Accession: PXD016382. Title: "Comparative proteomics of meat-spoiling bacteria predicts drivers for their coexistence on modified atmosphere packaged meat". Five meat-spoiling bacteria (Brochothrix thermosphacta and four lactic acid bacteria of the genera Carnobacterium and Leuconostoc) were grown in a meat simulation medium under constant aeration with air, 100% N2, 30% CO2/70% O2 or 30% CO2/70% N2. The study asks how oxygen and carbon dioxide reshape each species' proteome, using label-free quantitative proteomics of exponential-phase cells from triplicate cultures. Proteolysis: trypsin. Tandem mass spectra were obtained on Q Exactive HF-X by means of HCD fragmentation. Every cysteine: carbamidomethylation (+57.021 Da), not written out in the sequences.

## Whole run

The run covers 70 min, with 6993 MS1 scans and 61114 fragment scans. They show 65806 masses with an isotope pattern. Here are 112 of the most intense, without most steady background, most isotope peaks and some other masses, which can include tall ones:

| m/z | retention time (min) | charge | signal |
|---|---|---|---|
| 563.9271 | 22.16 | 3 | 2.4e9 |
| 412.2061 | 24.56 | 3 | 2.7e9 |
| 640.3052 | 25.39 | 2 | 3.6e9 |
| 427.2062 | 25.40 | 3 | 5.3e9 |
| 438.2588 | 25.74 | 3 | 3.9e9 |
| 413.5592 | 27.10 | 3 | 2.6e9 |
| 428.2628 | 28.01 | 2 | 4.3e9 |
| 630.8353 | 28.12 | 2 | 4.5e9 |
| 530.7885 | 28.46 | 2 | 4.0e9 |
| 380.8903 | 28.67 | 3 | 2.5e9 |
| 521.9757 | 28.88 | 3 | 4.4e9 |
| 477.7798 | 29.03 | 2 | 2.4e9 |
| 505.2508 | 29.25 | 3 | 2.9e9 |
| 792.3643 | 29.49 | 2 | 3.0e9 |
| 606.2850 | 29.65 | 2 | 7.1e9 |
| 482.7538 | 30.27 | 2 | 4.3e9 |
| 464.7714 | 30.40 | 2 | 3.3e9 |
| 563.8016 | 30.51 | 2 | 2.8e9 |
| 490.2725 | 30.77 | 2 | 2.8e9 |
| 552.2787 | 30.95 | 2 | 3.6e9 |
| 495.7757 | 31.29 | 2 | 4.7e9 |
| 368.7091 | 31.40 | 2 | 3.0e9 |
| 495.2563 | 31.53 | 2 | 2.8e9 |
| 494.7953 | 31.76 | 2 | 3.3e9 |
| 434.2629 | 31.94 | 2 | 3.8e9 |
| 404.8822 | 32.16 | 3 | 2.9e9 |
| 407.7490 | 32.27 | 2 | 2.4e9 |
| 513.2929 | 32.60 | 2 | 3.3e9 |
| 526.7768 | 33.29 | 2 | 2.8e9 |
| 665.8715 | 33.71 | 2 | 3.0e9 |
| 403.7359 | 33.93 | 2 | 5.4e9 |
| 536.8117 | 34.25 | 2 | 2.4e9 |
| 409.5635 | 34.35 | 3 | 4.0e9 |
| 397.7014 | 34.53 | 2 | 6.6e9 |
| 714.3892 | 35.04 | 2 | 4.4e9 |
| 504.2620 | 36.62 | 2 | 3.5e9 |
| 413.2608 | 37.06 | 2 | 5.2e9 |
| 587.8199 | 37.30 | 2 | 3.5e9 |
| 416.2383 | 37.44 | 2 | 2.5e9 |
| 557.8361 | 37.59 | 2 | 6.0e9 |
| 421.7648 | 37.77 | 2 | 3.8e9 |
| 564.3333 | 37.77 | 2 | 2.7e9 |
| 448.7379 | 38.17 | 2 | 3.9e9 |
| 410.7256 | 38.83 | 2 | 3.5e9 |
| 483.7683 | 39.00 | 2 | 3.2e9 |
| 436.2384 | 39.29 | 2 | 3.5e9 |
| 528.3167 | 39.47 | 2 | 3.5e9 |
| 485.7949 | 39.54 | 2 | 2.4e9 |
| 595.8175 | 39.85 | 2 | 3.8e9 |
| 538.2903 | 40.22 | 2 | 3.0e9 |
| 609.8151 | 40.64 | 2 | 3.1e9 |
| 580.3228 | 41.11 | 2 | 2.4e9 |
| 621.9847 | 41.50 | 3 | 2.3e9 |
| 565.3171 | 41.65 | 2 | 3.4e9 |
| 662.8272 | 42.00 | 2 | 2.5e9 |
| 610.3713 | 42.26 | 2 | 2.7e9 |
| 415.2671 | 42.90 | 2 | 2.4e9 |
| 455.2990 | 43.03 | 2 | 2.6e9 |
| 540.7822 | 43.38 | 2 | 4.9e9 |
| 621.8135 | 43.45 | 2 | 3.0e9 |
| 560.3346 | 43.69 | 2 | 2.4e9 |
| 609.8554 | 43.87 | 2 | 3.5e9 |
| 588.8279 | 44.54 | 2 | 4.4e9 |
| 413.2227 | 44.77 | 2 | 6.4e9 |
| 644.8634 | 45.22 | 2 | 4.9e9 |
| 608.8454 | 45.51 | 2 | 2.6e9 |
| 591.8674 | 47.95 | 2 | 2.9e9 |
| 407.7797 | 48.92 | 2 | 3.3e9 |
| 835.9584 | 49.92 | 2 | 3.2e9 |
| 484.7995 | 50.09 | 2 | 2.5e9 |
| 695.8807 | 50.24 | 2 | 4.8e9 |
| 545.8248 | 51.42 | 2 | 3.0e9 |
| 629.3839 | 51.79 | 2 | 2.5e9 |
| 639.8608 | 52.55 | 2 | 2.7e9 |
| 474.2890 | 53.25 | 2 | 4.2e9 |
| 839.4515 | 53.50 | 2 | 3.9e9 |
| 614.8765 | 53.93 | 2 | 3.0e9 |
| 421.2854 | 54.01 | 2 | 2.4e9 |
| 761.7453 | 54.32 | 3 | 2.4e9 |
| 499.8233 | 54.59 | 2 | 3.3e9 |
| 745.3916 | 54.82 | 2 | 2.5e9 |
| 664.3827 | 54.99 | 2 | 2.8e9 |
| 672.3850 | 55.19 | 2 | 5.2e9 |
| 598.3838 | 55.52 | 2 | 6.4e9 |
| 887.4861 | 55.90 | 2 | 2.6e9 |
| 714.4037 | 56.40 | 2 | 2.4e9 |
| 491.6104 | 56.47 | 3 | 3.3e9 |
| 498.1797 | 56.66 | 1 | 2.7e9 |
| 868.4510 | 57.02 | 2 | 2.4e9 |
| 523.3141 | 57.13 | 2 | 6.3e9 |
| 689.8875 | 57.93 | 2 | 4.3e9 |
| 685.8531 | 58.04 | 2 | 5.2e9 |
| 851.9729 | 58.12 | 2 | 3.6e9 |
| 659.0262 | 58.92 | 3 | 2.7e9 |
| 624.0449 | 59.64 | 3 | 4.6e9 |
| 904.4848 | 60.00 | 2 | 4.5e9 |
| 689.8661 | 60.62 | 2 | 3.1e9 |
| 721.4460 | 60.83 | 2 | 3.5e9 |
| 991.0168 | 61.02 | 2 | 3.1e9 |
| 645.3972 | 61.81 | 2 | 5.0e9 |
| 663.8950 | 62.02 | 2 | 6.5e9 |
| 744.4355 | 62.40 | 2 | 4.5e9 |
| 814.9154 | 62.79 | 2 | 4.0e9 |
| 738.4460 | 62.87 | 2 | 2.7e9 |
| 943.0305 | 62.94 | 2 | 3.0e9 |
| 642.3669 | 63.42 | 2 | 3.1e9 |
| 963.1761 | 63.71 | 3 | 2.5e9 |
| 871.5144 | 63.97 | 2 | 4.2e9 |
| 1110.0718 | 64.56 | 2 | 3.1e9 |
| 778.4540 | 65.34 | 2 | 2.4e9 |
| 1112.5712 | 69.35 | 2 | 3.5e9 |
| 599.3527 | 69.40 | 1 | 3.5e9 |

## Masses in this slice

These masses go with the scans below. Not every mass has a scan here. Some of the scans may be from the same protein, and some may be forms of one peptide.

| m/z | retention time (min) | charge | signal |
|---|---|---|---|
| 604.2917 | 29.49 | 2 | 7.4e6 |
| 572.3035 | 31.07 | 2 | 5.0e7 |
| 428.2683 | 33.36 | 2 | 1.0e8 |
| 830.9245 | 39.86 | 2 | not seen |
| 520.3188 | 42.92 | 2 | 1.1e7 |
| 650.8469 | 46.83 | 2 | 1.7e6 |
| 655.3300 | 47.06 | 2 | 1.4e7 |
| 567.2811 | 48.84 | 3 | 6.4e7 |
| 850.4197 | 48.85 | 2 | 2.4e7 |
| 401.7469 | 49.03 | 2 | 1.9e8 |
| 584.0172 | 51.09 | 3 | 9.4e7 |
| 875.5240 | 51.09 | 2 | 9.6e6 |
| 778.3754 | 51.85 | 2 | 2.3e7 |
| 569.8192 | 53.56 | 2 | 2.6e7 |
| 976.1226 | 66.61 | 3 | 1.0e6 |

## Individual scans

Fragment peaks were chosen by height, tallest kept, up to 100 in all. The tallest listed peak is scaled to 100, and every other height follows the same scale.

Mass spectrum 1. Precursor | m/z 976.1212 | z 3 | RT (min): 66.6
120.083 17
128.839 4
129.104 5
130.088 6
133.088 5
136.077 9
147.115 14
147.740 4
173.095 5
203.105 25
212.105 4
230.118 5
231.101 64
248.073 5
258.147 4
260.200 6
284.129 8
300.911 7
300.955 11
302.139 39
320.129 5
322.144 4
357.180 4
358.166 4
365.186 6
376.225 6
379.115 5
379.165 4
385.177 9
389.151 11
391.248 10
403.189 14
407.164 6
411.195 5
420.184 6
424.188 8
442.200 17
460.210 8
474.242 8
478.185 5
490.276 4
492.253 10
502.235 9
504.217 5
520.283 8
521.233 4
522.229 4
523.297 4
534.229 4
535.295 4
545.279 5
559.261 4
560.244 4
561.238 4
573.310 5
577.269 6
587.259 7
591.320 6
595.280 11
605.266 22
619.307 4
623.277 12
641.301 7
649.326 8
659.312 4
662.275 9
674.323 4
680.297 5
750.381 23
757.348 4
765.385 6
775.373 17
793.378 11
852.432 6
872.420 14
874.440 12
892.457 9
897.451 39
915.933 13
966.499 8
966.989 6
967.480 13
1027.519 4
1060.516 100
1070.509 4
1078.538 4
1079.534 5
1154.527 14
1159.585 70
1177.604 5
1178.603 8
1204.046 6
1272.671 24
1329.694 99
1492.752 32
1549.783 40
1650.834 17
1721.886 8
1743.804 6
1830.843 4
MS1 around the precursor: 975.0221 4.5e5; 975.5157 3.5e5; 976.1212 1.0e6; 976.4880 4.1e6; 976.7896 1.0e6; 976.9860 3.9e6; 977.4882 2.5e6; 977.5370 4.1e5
Hits:
  DGFSLVSCMVSPGFDYHDFELFTQK (prob. 90%)
Fragment matches: 120.083 (immonium F); 129.104 (y1-H2O); 130.088 (y1-NH3); 136.077 (immonium Y); 147.115 (y1); 258.147 (y2-NH3); 320.129 (b3); 376.225 (y3); 379.165 (a4); 389.151 (b4-H2O); 407.164 (b4); 502.235 (b5-H2O); 523.297 (y4); 591.320 (a6); 619.307 (b6); 872.420 (y14²⁺); 915.933 (y15²⁺); 1027.519 (y8); 1154.527 (y19²⁺); 1204.046 (y20²⁺); 1743.804 (y14); 1830.843 (y15)
Probably mixed in: TEATGYGLVYFTEEMLK (2+), giving 231.101 (b2); 260.200 (y2); 302.139 (b3); 403.189 (b4); 460.210 (b5); 623.277 (b6); 680.297 (b7); 750.381 (y6); 892.457 (b9); 897.451 (y7); 1060.516 (y8); 1159.585 (y9); 1272.671 (y10); 1329.694 (y11); 1492.752 (y12); 1549.783 (y13); 1650.834 (y14)

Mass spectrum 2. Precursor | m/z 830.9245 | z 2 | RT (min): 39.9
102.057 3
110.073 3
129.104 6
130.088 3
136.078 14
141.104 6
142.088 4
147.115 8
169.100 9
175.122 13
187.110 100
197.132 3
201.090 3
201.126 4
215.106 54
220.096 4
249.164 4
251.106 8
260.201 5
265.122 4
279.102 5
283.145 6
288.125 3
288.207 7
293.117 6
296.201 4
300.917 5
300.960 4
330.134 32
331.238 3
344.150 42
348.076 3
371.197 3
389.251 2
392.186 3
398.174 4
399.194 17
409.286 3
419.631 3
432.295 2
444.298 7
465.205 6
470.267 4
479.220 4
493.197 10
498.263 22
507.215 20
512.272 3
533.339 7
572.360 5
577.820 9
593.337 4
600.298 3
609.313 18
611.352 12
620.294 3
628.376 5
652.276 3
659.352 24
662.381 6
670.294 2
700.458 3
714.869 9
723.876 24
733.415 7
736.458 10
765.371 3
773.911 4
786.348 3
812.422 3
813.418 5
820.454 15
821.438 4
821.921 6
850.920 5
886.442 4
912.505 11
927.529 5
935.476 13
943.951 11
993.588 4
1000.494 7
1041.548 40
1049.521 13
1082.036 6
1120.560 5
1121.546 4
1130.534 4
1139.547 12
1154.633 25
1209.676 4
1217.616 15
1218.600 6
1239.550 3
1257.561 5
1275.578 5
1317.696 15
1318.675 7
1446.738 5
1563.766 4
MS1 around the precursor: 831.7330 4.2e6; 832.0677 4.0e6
Hits:
  DVEYIED[-18.0106]DKQGVIR (prob. 45%)
  DVEYIEDD[-18.0106]KQGVIR (prob. 45%)
  other (prob. 10%)
Fragment matches under the best match: 102.057 (immonium E); 136.078 (immonium Y); 175.122 (y1); 187.110 (a2); 215.106 (b2); 265.122 (int(EY-CO)); 288.207 (y2); 293.117 (int(EY)); 344.150 (b3); 392.186 (int(VEY)); 444.298 (y4); 479.220 (a4); 507.215 (b4); 512.272 (y9-H2O²⁺); 572.360 (y5); 577.820 (y10²⁺); 620.294 (b5); 659.352 (y11²⁺); 700.458 (y6); 714.869 (y12-H2O²⁺); 723.876 (y12²⁺); 821.921 (prec-H2O²⁺); 912.505 (y8); 1041.548 (y9); 1154.633 (y10); 1317.696 (y11); 1446.738 (y12)

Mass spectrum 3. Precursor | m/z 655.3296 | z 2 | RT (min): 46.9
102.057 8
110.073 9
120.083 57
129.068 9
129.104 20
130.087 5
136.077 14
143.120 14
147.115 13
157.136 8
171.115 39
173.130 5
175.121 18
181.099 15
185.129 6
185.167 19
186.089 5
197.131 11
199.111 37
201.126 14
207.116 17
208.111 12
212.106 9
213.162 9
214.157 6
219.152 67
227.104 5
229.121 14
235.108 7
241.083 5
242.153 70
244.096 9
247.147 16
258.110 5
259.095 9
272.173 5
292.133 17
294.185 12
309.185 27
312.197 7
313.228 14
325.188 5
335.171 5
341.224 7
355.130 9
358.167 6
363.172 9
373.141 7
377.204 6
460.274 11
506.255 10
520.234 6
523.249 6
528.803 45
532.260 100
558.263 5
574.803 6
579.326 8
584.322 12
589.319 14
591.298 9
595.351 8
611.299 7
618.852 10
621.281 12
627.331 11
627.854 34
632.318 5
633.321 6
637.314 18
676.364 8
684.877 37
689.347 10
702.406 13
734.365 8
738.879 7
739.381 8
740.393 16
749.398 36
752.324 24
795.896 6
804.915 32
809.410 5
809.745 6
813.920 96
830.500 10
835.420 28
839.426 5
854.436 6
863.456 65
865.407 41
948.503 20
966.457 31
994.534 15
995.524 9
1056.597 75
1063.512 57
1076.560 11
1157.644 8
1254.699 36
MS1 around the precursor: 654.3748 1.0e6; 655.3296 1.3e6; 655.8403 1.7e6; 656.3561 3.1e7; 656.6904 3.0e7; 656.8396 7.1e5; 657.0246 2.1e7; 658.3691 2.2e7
Hits:
  FVPTLMDETEK (prob. 99%)
Fragment matches: 102.057 (immonium E); 120.083 (immonium F); 129.104 (y1-H2O); 130.087 (y1-NH3); 147.115 (y1); 219.152 (a2); 247.147 (b2); 294.185 (int(PTL-H2O)); 312.197 (int(PTL)); 377.204 (y3); 506.255 (y4); 523.249 (y9-H2O²⁺); 532.260 (y9²⁺); 558.263 (int(PTLMD)); 621.281 (y5); 752.324 (y6); 865.407 (y7); 966.457 (y8); 1063.512 (y9)

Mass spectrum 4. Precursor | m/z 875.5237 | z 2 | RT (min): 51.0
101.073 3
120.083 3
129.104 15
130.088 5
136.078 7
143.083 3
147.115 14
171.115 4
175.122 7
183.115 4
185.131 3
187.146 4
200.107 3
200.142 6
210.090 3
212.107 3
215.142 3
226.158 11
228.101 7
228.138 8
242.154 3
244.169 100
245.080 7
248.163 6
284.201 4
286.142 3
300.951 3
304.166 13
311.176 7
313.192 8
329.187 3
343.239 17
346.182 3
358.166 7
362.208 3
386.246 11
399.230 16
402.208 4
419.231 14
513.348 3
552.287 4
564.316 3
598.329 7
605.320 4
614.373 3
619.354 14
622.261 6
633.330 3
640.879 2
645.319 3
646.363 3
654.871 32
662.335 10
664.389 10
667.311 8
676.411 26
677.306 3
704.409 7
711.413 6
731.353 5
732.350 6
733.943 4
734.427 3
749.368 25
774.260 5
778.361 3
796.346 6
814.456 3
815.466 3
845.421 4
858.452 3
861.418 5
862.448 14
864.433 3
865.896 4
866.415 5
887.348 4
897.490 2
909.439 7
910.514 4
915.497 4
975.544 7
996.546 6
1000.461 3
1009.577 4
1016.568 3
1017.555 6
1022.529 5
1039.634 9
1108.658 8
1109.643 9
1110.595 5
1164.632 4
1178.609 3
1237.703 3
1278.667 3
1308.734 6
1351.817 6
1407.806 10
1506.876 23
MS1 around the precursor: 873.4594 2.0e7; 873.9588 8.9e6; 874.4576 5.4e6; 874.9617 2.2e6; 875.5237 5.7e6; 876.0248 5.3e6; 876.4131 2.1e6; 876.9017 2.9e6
Hits:
  LGLDPSKGEVLQAVVPK (prob. 99%)
Fragment matches: 101.073 (immonium Q); 129.104 (y1-H2O); 130.088 (y1-NH3); 147.115 (y1); 171.115 (b2); 200.107 (int(QA)); 226.158 (y2-H2O); 242.154 (int(LQ)); 244.169 (y2); 284.201 (b3); 286.142 (int(GLD)); 313.192 (int(PSK)); 343.239 (y3); 399.230 (b4); 513.348 (y5); 598.329 (int(PSKGEV)); 619.354 (b12²⁺); 646.363 (b13-NH3²⁺); 654.871 (b13²⁺); 676.411 (y13²⁺); 704.409 (b14²⁺); 711.413 (b7); 996.546 (b10); 1039.634 (y10); 1109.643 (b11); 1237.703 (b12); 1308.734 (b13); 1351.817 (y13); 1407.806 (b14); 1506.876 (b15)
Probably mixed in: EDILNFTTGGATAAPAAK (2+), giving 245.080 (b2); 358.166 (b3); 386.246 (y4); 814.456 (y10); 915.497 (y11)

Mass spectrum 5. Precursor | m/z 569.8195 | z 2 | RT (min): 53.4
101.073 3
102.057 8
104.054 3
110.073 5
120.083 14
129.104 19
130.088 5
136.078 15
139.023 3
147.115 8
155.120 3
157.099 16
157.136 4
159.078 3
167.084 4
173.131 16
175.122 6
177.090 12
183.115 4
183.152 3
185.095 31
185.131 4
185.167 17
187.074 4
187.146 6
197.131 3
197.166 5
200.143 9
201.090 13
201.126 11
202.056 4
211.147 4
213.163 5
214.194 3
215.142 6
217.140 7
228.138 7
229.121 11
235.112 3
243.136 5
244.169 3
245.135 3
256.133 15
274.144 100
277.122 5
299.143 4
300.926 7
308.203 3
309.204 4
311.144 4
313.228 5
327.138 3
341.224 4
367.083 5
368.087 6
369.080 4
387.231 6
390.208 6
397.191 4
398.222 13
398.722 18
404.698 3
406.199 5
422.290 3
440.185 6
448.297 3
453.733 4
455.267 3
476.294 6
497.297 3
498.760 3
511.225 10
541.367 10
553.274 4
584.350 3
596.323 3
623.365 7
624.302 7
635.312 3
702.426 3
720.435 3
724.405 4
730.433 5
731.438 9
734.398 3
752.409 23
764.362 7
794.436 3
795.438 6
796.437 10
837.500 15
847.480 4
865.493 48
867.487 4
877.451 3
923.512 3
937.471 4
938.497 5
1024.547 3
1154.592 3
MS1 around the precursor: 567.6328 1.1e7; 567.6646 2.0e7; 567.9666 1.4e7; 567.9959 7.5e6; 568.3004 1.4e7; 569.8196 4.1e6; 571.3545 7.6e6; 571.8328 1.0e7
Hits:
  KLAYFELPSA (prob. 98%)
Fragment matches: 102.057 (immonium E); 120.083 (immonium F); 136.078 (immonium Y); 159.078 (y2-H2O); 177.090 (y2); 214.194 (a2); 256.133 (y3-H2O); 274.144 (y3); 313.228 (b3); 387.231 (y4); 390.208 (int(FEL)); 440.185 (int(YFE)); 448.297 (a4); 476.294 (b4); 511.225 (int(AYFE)); 553.274 (int(YFEL)); 623.365 (b5); 734.398 (b6-H2O); 752.409 (b6); 837.500 (a7); 847.480 (b7-H2O); 865.493 (b7)

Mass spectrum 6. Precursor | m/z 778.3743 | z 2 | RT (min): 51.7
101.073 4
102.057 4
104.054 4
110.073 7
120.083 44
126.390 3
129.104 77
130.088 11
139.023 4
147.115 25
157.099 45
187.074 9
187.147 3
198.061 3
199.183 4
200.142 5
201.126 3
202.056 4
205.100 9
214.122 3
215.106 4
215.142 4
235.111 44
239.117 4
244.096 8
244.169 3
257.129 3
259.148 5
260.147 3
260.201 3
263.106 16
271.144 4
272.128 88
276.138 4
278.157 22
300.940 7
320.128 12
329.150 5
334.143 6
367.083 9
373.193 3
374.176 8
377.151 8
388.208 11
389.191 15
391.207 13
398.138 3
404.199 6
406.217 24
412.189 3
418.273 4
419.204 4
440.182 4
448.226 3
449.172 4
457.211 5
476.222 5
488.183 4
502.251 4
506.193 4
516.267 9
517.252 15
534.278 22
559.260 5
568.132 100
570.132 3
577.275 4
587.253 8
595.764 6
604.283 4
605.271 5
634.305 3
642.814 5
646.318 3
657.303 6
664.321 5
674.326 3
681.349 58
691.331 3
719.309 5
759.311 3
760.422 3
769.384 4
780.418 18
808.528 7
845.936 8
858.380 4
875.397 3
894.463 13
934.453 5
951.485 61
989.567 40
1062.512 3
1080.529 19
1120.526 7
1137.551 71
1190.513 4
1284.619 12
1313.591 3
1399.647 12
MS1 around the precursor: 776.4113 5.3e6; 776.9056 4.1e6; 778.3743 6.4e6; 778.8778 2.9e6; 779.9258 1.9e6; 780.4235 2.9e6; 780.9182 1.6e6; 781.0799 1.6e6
Hits:
  GVDFGEGNVFQQMK (prob. 99%)
Fragment matches: 101.073 (immonium Q); 102.057 (immonium E); 104.054 (immonium M); 120.083 (immonium F); 129.104 (a2); 130.088 (y1-NH3); 147.115 (y1); 157.099 (b2); 187.074 (int(GE)); 205.100 (int(FG)); 214.122 (int(NV)); 215.106 (int(VD)); 235.111 (int(DF-CO)); 244.096 (int(GEG)); 257.129 (int(QQ)); 260.147 (y2-H2O); 263.106 (int(DF)); 271.144 (int(GNV)); 272.128 (b3); 276.138 (int(FQ)); 278.157 (y2); 320.128 (int(DFG)); 334.143 (int(FGE)); 388.208 (y3-H2O); 389.191 (y3-NH3); 404.199 (int(FQQ)); 406.217 (y3); 448.226 (a5); 449.172 (int(DFGE)); 476.222 (b5); 516.267 (y4-H2O); 517.252 (y4-NH3); 534.278 (y4); 587.253 (b6-H2O); 605.271 (b6); 634.305 (y11-NH3²⁺); 642.814 (y11²⁺); 664.321 (y5-NH3); 681.349 (y5); 759.311 (b8-NH3); 780.418 (y6); 858.380 (b9-NH3); 875.397 (b9); 894.463 (y7); 934.453 (y8-NH3); 951.485 (y8); 1062.512 (y9-H2O); 1080.529 (y9); 1120.526 (y10-NH3); 1137.551 (y10); 1284.619 (y11); 1399.647 (y12)

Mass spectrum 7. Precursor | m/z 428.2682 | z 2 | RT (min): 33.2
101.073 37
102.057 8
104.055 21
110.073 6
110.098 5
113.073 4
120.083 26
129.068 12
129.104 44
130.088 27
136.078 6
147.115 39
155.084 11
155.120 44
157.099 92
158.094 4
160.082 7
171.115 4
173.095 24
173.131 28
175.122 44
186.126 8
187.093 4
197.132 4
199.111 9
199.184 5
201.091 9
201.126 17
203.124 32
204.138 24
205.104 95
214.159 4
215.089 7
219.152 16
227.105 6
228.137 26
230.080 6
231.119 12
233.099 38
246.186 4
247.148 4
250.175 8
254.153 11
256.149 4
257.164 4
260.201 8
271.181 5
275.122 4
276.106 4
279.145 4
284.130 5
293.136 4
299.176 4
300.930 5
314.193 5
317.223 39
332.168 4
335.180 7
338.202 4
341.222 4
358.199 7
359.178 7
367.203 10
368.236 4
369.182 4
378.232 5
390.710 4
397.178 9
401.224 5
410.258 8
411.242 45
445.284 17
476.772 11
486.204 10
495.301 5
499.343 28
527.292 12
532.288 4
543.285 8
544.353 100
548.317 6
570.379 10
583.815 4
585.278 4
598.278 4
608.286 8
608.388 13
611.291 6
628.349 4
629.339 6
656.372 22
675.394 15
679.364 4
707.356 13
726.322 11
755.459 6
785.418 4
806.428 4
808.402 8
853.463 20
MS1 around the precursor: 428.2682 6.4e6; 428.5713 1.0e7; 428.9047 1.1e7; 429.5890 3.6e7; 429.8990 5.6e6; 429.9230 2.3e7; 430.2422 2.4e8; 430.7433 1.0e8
Hits:
  VFLKYGK isolated at M+1 (prob. 90%)
Fragment matches: 120.083 (immonium F); 129.104 (y1-H2O); 130.088 (y1-NH3); 136.078 (immonium Y); 147.115 (y1); 186.126 (y2-H2O); 204.138 (y2); 219.152 (a2); 247.148 (b2); 367.203 (y3); 378.232 (y6²⁺); 495.301 (y4); 608.388 (y5); 755.459 (y6)

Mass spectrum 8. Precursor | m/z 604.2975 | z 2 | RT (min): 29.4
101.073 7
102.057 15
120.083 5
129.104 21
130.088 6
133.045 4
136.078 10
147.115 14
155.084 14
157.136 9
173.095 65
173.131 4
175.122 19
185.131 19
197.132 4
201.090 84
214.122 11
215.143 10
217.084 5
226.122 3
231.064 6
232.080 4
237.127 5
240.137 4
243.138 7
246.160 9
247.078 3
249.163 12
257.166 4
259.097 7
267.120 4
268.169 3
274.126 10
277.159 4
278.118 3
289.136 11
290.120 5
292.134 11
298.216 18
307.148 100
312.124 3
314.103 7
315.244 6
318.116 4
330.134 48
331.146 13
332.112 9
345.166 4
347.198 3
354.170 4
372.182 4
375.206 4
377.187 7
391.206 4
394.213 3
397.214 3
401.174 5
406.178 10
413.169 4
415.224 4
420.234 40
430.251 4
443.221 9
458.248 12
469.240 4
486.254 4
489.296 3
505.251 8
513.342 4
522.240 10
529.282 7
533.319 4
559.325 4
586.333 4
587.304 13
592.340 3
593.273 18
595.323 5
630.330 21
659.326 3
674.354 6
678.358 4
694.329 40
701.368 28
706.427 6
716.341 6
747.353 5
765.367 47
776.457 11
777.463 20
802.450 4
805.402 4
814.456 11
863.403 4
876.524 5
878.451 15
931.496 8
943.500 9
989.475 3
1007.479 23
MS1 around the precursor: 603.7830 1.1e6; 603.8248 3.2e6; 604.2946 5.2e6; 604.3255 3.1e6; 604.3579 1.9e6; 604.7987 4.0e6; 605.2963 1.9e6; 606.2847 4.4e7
Hits:
  AEELATAM[+15.9949]EAR (prob. 90%)
Fragment matches: 102.057 (immonium E); 173.095 (a2); 175.122 (y1); 201.090 (b2); 246.160 (y2); 312.124 (b3-H2O); 330.134 (b3); 354.170 (int(EEL-H2O)); 372.182 (int(EEL)); 375.206 (y3); 415.224 (a4); 443.221 (b4); 522.240 (y4); 529.282 (y5-CH4SO); 630.330 (y6-CH4SO); 694.329 (y6); 701.368 (y7-CH4SO); 747.353 (y7-H2O); 765.367 (y7); 814.456 (y8-CH4SO); 878.451 (y8); 943.500 (y9-CH4SO)

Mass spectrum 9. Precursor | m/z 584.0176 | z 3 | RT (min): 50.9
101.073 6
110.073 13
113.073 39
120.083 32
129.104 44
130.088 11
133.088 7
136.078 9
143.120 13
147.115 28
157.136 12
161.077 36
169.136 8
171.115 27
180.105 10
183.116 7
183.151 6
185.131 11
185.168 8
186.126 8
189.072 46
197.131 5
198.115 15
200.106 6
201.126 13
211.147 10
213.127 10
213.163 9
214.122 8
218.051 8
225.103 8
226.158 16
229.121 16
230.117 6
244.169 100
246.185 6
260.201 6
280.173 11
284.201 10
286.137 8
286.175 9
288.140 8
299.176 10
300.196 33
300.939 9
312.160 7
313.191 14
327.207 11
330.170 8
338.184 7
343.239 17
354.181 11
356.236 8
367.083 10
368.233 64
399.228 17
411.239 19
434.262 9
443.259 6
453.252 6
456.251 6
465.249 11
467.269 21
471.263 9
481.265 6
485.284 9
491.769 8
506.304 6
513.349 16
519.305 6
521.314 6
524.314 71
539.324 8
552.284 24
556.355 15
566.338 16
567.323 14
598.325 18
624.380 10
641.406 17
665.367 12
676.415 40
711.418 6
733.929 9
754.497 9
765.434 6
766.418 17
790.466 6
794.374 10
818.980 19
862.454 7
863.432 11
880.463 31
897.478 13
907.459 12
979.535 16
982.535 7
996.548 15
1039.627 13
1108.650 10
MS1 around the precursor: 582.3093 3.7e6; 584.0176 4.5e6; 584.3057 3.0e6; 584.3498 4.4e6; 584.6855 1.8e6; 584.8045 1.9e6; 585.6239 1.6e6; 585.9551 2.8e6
Same neutral mass as scan 4, at another charge and at about the same time. Recurring here: scan 4's b7, b10, y1, y2, y3, y5, y10 and y13²⁺.
Hits:
  LGLDPSKGEVLQAVVPK (prob. 99%)
Fragment matches: 101.073 (immonium Q); 129.104 (y1-H2O); 130.088 (y1-NH3); 143.120 (a2); 147.115 (y1); 171.115 (b2); 226.158 (y2-H2O); 244.169 (y2); 284.201 (b3); 299.176 (int(QAV)); 313.191 (int(PSK)); 343.239 (y3); 399.228 (b4); 513.349 (y5); 598.325 (int(PSKGEV)); 624.380 (y6-NH3); 641.406 (y6); 676.415 (y13²⁺); 711.418 (b7); 733.929 (y14²⁺); 754.497 (y7); 790.466 (y15²⁺); 818.980 (y16²⁺); 897.478 (b9); 996.548 (b10); 1039.627 (y10)

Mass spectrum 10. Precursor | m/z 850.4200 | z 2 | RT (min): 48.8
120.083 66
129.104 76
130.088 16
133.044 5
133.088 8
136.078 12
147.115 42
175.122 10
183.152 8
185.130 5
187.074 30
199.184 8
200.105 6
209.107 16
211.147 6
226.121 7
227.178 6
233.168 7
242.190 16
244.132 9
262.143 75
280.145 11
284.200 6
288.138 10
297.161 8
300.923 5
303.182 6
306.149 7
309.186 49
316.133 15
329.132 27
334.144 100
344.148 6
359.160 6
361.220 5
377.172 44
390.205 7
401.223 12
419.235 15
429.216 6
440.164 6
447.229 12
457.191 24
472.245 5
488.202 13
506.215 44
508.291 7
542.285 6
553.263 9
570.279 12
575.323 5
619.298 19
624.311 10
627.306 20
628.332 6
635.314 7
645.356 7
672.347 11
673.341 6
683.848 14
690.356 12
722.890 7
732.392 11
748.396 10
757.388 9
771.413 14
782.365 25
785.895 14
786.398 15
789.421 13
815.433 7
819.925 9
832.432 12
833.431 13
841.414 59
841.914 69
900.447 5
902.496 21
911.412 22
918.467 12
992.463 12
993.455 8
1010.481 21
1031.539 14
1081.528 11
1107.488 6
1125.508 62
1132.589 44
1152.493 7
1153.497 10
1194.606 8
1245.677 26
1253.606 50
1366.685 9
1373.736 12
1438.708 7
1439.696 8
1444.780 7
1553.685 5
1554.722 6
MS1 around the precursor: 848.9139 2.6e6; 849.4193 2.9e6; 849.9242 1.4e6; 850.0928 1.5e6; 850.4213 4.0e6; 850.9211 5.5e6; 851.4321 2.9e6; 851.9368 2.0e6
Hits:
  EGFIKDVEYIEDDK (prob. 99%)
Fragment matches: 120.083 (immonium F); 129.104 (y1-H2O); 130.088 (y1-NH3); 136.078 (immonium Y); 147.115 (y1); 187.074 (b2); 242.190 (int(IK)); 244.132 (y2-H2O); 262.143 (y2); 306.149 (a3); 316.133 (b3-H2O); 334.144 (b3); 344.148 (int(DVE)); 359.160 (y3-H2O); 377.172 (y3); 419.235 (a4); 429.216 (b4-H2O); 447.229 (b4); 472.245 (int(KDVE)); 488.202 (y4-H2O); 506.215 (y4); 575.323 (b5); 619.298 (y5); 627.306 (y10²⁺); 672.347 (b6-H2O); 683.848 (y11²⁺); 690.356 (b6); 757.388 (y12²⁺); 771.413 (b7-H2O); 782.365 (y6); 785.895 (y13²⁺); 786.398 (y13²⁺ M+1); 789.421 (b7); 841.414 (prec-H2O²⁺); 841.914 (prec-H2O²⁺ M+1); 911.412 (y7); 918.467 (b8); 992.463 (y8-H2O); 993.455 (y8-NH3); 1010.481 (y8); 1081.528 (b9); 1107.488 (y9-H2O); 1125.508 (y9); 1253.606 (y10); 1366.685 (y11)

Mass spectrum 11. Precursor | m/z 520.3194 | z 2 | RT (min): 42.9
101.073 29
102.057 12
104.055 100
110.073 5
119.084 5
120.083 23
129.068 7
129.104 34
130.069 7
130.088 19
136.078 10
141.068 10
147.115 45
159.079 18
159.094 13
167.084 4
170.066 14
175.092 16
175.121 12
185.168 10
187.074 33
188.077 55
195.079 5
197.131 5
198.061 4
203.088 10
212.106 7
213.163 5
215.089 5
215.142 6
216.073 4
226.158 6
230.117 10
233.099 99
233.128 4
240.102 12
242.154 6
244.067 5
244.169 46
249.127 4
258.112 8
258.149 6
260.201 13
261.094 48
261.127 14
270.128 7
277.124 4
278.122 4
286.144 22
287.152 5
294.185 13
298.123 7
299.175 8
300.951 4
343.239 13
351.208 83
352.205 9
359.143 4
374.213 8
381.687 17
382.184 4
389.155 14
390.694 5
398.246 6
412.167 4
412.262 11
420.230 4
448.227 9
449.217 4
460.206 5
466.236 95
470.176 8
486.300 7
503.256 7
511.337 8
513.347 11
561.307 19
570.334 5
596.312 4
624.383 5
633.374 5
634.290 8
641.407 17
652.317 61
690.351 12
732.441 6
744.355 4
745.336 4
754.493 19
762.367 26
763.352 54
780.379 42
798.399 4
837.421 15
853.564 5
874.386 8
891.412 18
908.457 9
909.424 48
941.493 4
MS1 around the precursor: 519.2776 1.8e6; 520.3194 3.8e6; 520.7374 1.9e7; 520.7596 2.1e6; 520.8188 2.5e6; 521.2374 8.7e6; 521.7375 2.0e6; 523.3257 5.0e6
Against scan 9, the neutral mass is about 710.41 Da lighter. The peaks in common include scan 9's y1, y2, y3, y5, y6 and y7. Moved by the same mass: scan 9's b9 to 187.074 (b2 here), b10 to 286.144 (b3 here).
Hits:
  GEVLQAVVPK (prob. 99%)
Fragment matches: 101.073 (immonium Q); 102.057 (immonium E); 129.104 (y1-H2O); 130.088 (y1-NH3); 147.115 (y1); 159.079 (a2); 187.074 (b2); 226.158 (y2-H2O); 244.169 (y2); 258.149 (a3); 286.144 (b3); 343.239 (y3); 513.347 (y5); 624.383 (y6-NH3); 641.407 (y6); 754.493 (y7); 853.564 (y8)

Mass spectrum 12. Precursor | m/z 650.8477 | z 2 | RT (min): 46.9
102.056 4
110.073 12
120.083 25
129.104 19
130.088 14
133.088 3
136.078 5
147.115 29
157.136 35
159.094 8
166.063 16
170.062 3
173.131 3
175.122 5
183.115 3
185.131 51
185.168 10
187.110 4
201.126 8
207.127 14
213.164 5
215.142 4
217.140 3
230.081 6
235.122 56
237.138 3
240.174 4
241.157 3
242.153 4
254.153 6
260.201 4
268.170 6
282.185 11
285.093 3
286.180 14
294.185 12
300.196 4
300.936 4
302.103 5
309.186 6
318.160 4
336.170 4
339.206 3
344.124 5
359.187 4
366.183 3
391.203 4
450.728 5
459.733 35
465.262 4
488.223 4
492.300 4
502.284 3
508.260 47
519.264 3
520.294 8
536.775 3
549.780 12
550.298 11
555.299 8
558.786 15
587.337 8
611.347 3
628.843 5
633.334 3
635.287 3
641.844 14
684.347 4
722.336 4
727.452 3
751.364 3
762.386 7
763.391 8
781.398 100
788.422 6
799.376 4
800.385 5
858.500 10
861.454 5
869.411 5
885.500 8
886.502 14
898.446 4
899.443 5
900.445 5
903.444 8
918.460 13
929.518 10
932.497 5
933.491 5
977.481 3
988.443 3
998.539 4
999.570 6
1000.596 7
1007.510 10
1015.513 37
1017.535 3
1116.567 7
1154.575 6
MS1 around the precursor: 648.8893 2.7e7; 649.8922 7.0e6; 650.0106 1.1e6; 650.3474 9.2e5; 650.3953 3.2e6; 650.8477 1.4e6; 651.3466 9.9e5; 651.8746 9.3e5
Hits:
  ALTPHPEGGFFK (prob. 99%)
Fragment matches: 102.056 (immonium E); 110.073 (immonium H); 120.083 (immonium F); 129.104 (y1-H2O); 130.088 (y1-NH3); 147.115 (y1); 157.136 (a2); 185.131 (b2); 207.127 (int(PH-CO)); 215.142 (int(LT)); 235.122 (int(PH)); 268.170 (b3-H2O); 286.180 (b3); 294.185 (y2); 318.160 (int(TPH-H2O)); 336.170 (int(TPH)); 391.203 (y7²⁺); 450.728 (y8-H2O²⁺); 459.733 (y8²⁺); 488.223 (int(PEGGF)); 492.300 (a5); 502.284 (b5-H2O); 508.260 (y9²⁺); 520.294 (b5); 549.780 (y10-H2O²⁺); 555.299 (y5); 558.786 (y10²⁺); 635.287 (int(PEGGFF)); 641.844 (prec-H2O²⁺); 684.347 (y6); 763.391 (y7-H2O); 781.398 (y7); 900.445 (y8-H2O); 918.460 (y8); 1007.510 (b10); 1015.513 (y9); 1116.567 (y10); 1154.575 (b11)

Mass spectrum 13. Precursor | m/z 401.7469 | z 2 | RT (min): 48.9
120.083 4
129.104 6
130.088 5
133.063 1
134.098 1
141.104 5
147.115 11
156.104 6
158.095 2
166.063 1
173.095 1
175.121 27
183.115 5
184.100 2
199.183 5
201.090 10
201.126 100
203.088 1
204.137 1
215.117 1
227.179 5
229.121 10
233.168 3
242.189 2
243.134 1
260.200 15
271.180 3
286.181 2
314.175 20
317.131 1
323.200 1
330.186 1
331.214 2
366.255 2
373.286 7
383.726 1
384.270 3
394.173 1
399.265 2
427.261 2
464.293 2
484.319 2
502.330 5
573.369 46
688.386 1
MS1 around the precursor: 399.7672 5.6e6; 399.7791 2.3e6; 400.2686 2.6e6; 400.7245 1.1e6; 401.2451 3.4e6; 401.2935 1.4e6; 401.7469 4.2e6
Hits:
  DIAEILK isolated at M+1 (prob. 98%)
Fragment matches: 129.104 (y1-H2O); 130.088 (y1-NH3); 147.115 (y1); 173.095 (int(AE-CO)); 199.183 (int(IL-CO)); 201.090 (int(AE)); 201.126 (a2); 227.179 (int(IL)); 229.121 (b2); 242.189 (y2-H2O); 260.200 (y2); 314.175 (int(IAE)); 373.286 (y3); 427.261 (int(IAEI)); 484.319 (y4-H2O); 502.330 (y4); 573.369 (y5)

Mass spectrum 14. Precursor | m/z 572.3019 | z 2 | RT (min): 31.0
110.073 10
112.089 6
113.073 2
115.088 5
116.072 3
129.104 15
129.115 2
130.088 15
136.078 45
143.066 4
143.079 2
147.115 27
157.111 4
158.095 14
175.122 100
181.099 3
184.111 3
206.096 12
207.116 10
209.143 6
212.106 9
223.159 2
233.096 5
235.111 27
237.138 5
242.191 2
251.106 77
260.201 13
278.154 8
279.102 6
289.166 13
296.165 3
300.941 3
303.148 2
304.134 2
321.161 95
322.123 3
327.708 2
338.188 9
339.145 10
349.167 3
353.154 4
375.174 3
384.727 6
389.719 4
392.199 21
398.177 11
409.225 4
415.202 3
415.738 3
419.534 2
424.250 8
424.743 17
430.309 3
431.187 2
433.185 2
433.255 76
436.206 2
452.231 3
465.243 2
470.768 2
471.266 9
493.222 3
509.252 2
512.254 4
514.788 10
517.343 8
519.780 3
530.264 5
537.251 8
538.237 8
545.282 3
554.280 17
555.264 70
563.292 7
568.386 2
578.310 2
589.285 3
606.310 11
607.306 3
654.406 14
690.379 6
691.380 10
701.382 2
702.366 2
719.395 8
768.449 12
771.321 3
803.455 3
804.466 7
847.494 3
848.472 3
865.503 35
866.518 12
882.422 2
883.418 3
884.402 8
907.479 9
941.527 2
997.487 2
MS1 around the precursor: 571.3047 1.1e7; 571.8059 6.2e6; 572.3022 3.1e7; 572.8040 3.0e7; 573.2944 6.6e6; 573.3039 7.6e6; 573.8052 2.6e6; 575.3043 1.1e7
Hits:
  DYPNHSGIIK (prob. 99%)
Fragment matches: 110.073 (immonium H); 129.104 (y1-H2O); 130.088 (y1-NH3); 136.078 (immonium Y); 147.115 (y1); 242.191 (y2-H2O); 251.106 (a2); 260.201 (y2); 279.102 (b2); 327.708 (y6²⁺); 339.145 (int(NHS)); 349.167 (int(PNH)); 375.174 (int(YPN)); 384.727 (y7²⁺); 424.250 (y8-H2O²⁺); 424.743 (y8-NH3²⁺); 430.309 (y4); 433.255 (y8²⁺); 493.222 (int(PNHSG)); 514.788 (y9²⁺); 517.343 (y5); 563.292 (prec-H2O²⁺); 606.310 (int(PNHSGI)); 654.406 (y6); 768.449 (y7); 771.321 (b7); 847.494 (y8-H2O); 848.472 (y8-NH3); 865.503 (y8); 884.402 (b8); 997.487 (b9)

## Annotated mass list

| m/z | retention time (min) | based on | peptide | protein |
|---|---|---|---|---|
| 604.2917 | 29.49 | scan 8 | AEELATAM[+15.9949]EAR | ecfT |
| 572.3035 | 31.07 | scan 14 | DYPNHSGIIK | Cupin domain-containing protein (A0AAW8R666) |
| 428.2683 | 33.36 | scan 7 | VFLKYGK isolated at M+1 | rpsH |
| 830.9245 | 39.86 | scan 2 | DVEYIED[-18.0106]DKQGVIR (site uncertain) | rpsH |
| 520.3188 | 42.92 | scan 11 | GEVLQAVVPK | Cupin domain-containing protein (A0AAW8R666) |
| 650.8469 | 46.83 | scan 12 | ALTPHPEGGFFK | Cupin domain-containing protein (A0AAW8R666) |
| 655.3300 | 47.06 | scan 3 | FVPTLMDETEK | ecfT |
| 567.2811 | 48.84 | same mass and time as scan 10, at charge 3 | EGFIKDVEYIEDDK | rpsH |
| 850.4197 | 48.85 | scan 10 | EGFIKDVEYIEDDK | rpsH |
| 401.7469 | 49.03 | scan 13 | DIAEILK isolated at M+1 | rpsH |
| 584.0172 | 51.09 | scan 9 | LGLDPSKGEVLQAVVPK | Cupin domain-containing protein (A0AAW8R666) |
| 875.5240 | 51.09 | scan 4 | LGLDPSKGEVLQAVVPK | Cupin domain-containing protein (A0AAW8R666) |
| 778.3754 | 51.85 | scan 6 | GVDFGEGNVFQQMK | ecfT |
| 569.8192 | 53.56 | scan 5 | KLAYFELPSA | Cupin domain-containing protein (A0AAW8R666) |
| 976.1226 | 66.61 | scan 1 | DGFSLVSCMVSPGFDYHDFELFTQK | Cupin domain-containing protein (A0AAW8R666) |

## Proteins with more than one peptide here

- Scans 1, 4, 5, 9, 11, 12 and 14: 6 peptides of Cupin domain-containing protein (MX635_01885, A0AAW8R666). These scans cover residues 14-25, 93-109, 121-145 and 150-169 of its 169 residues.
- Scans 2, 7, 10 and 13: 4 peptides of Small ribosomal subunit protein uS8 (rpsH, A0A2R7ZUB7). These scans cover residues 35-41 and 43-68 of its 132 residues.
- Scans 3, 6 and 8: 3 peptides of Energy-coupling factor transporter transmembrane protein EcfT (ecfT, A0A2R7ZTZ0). These scans cover residues 167-177, 186-199 and 216-226 of its 265 residues.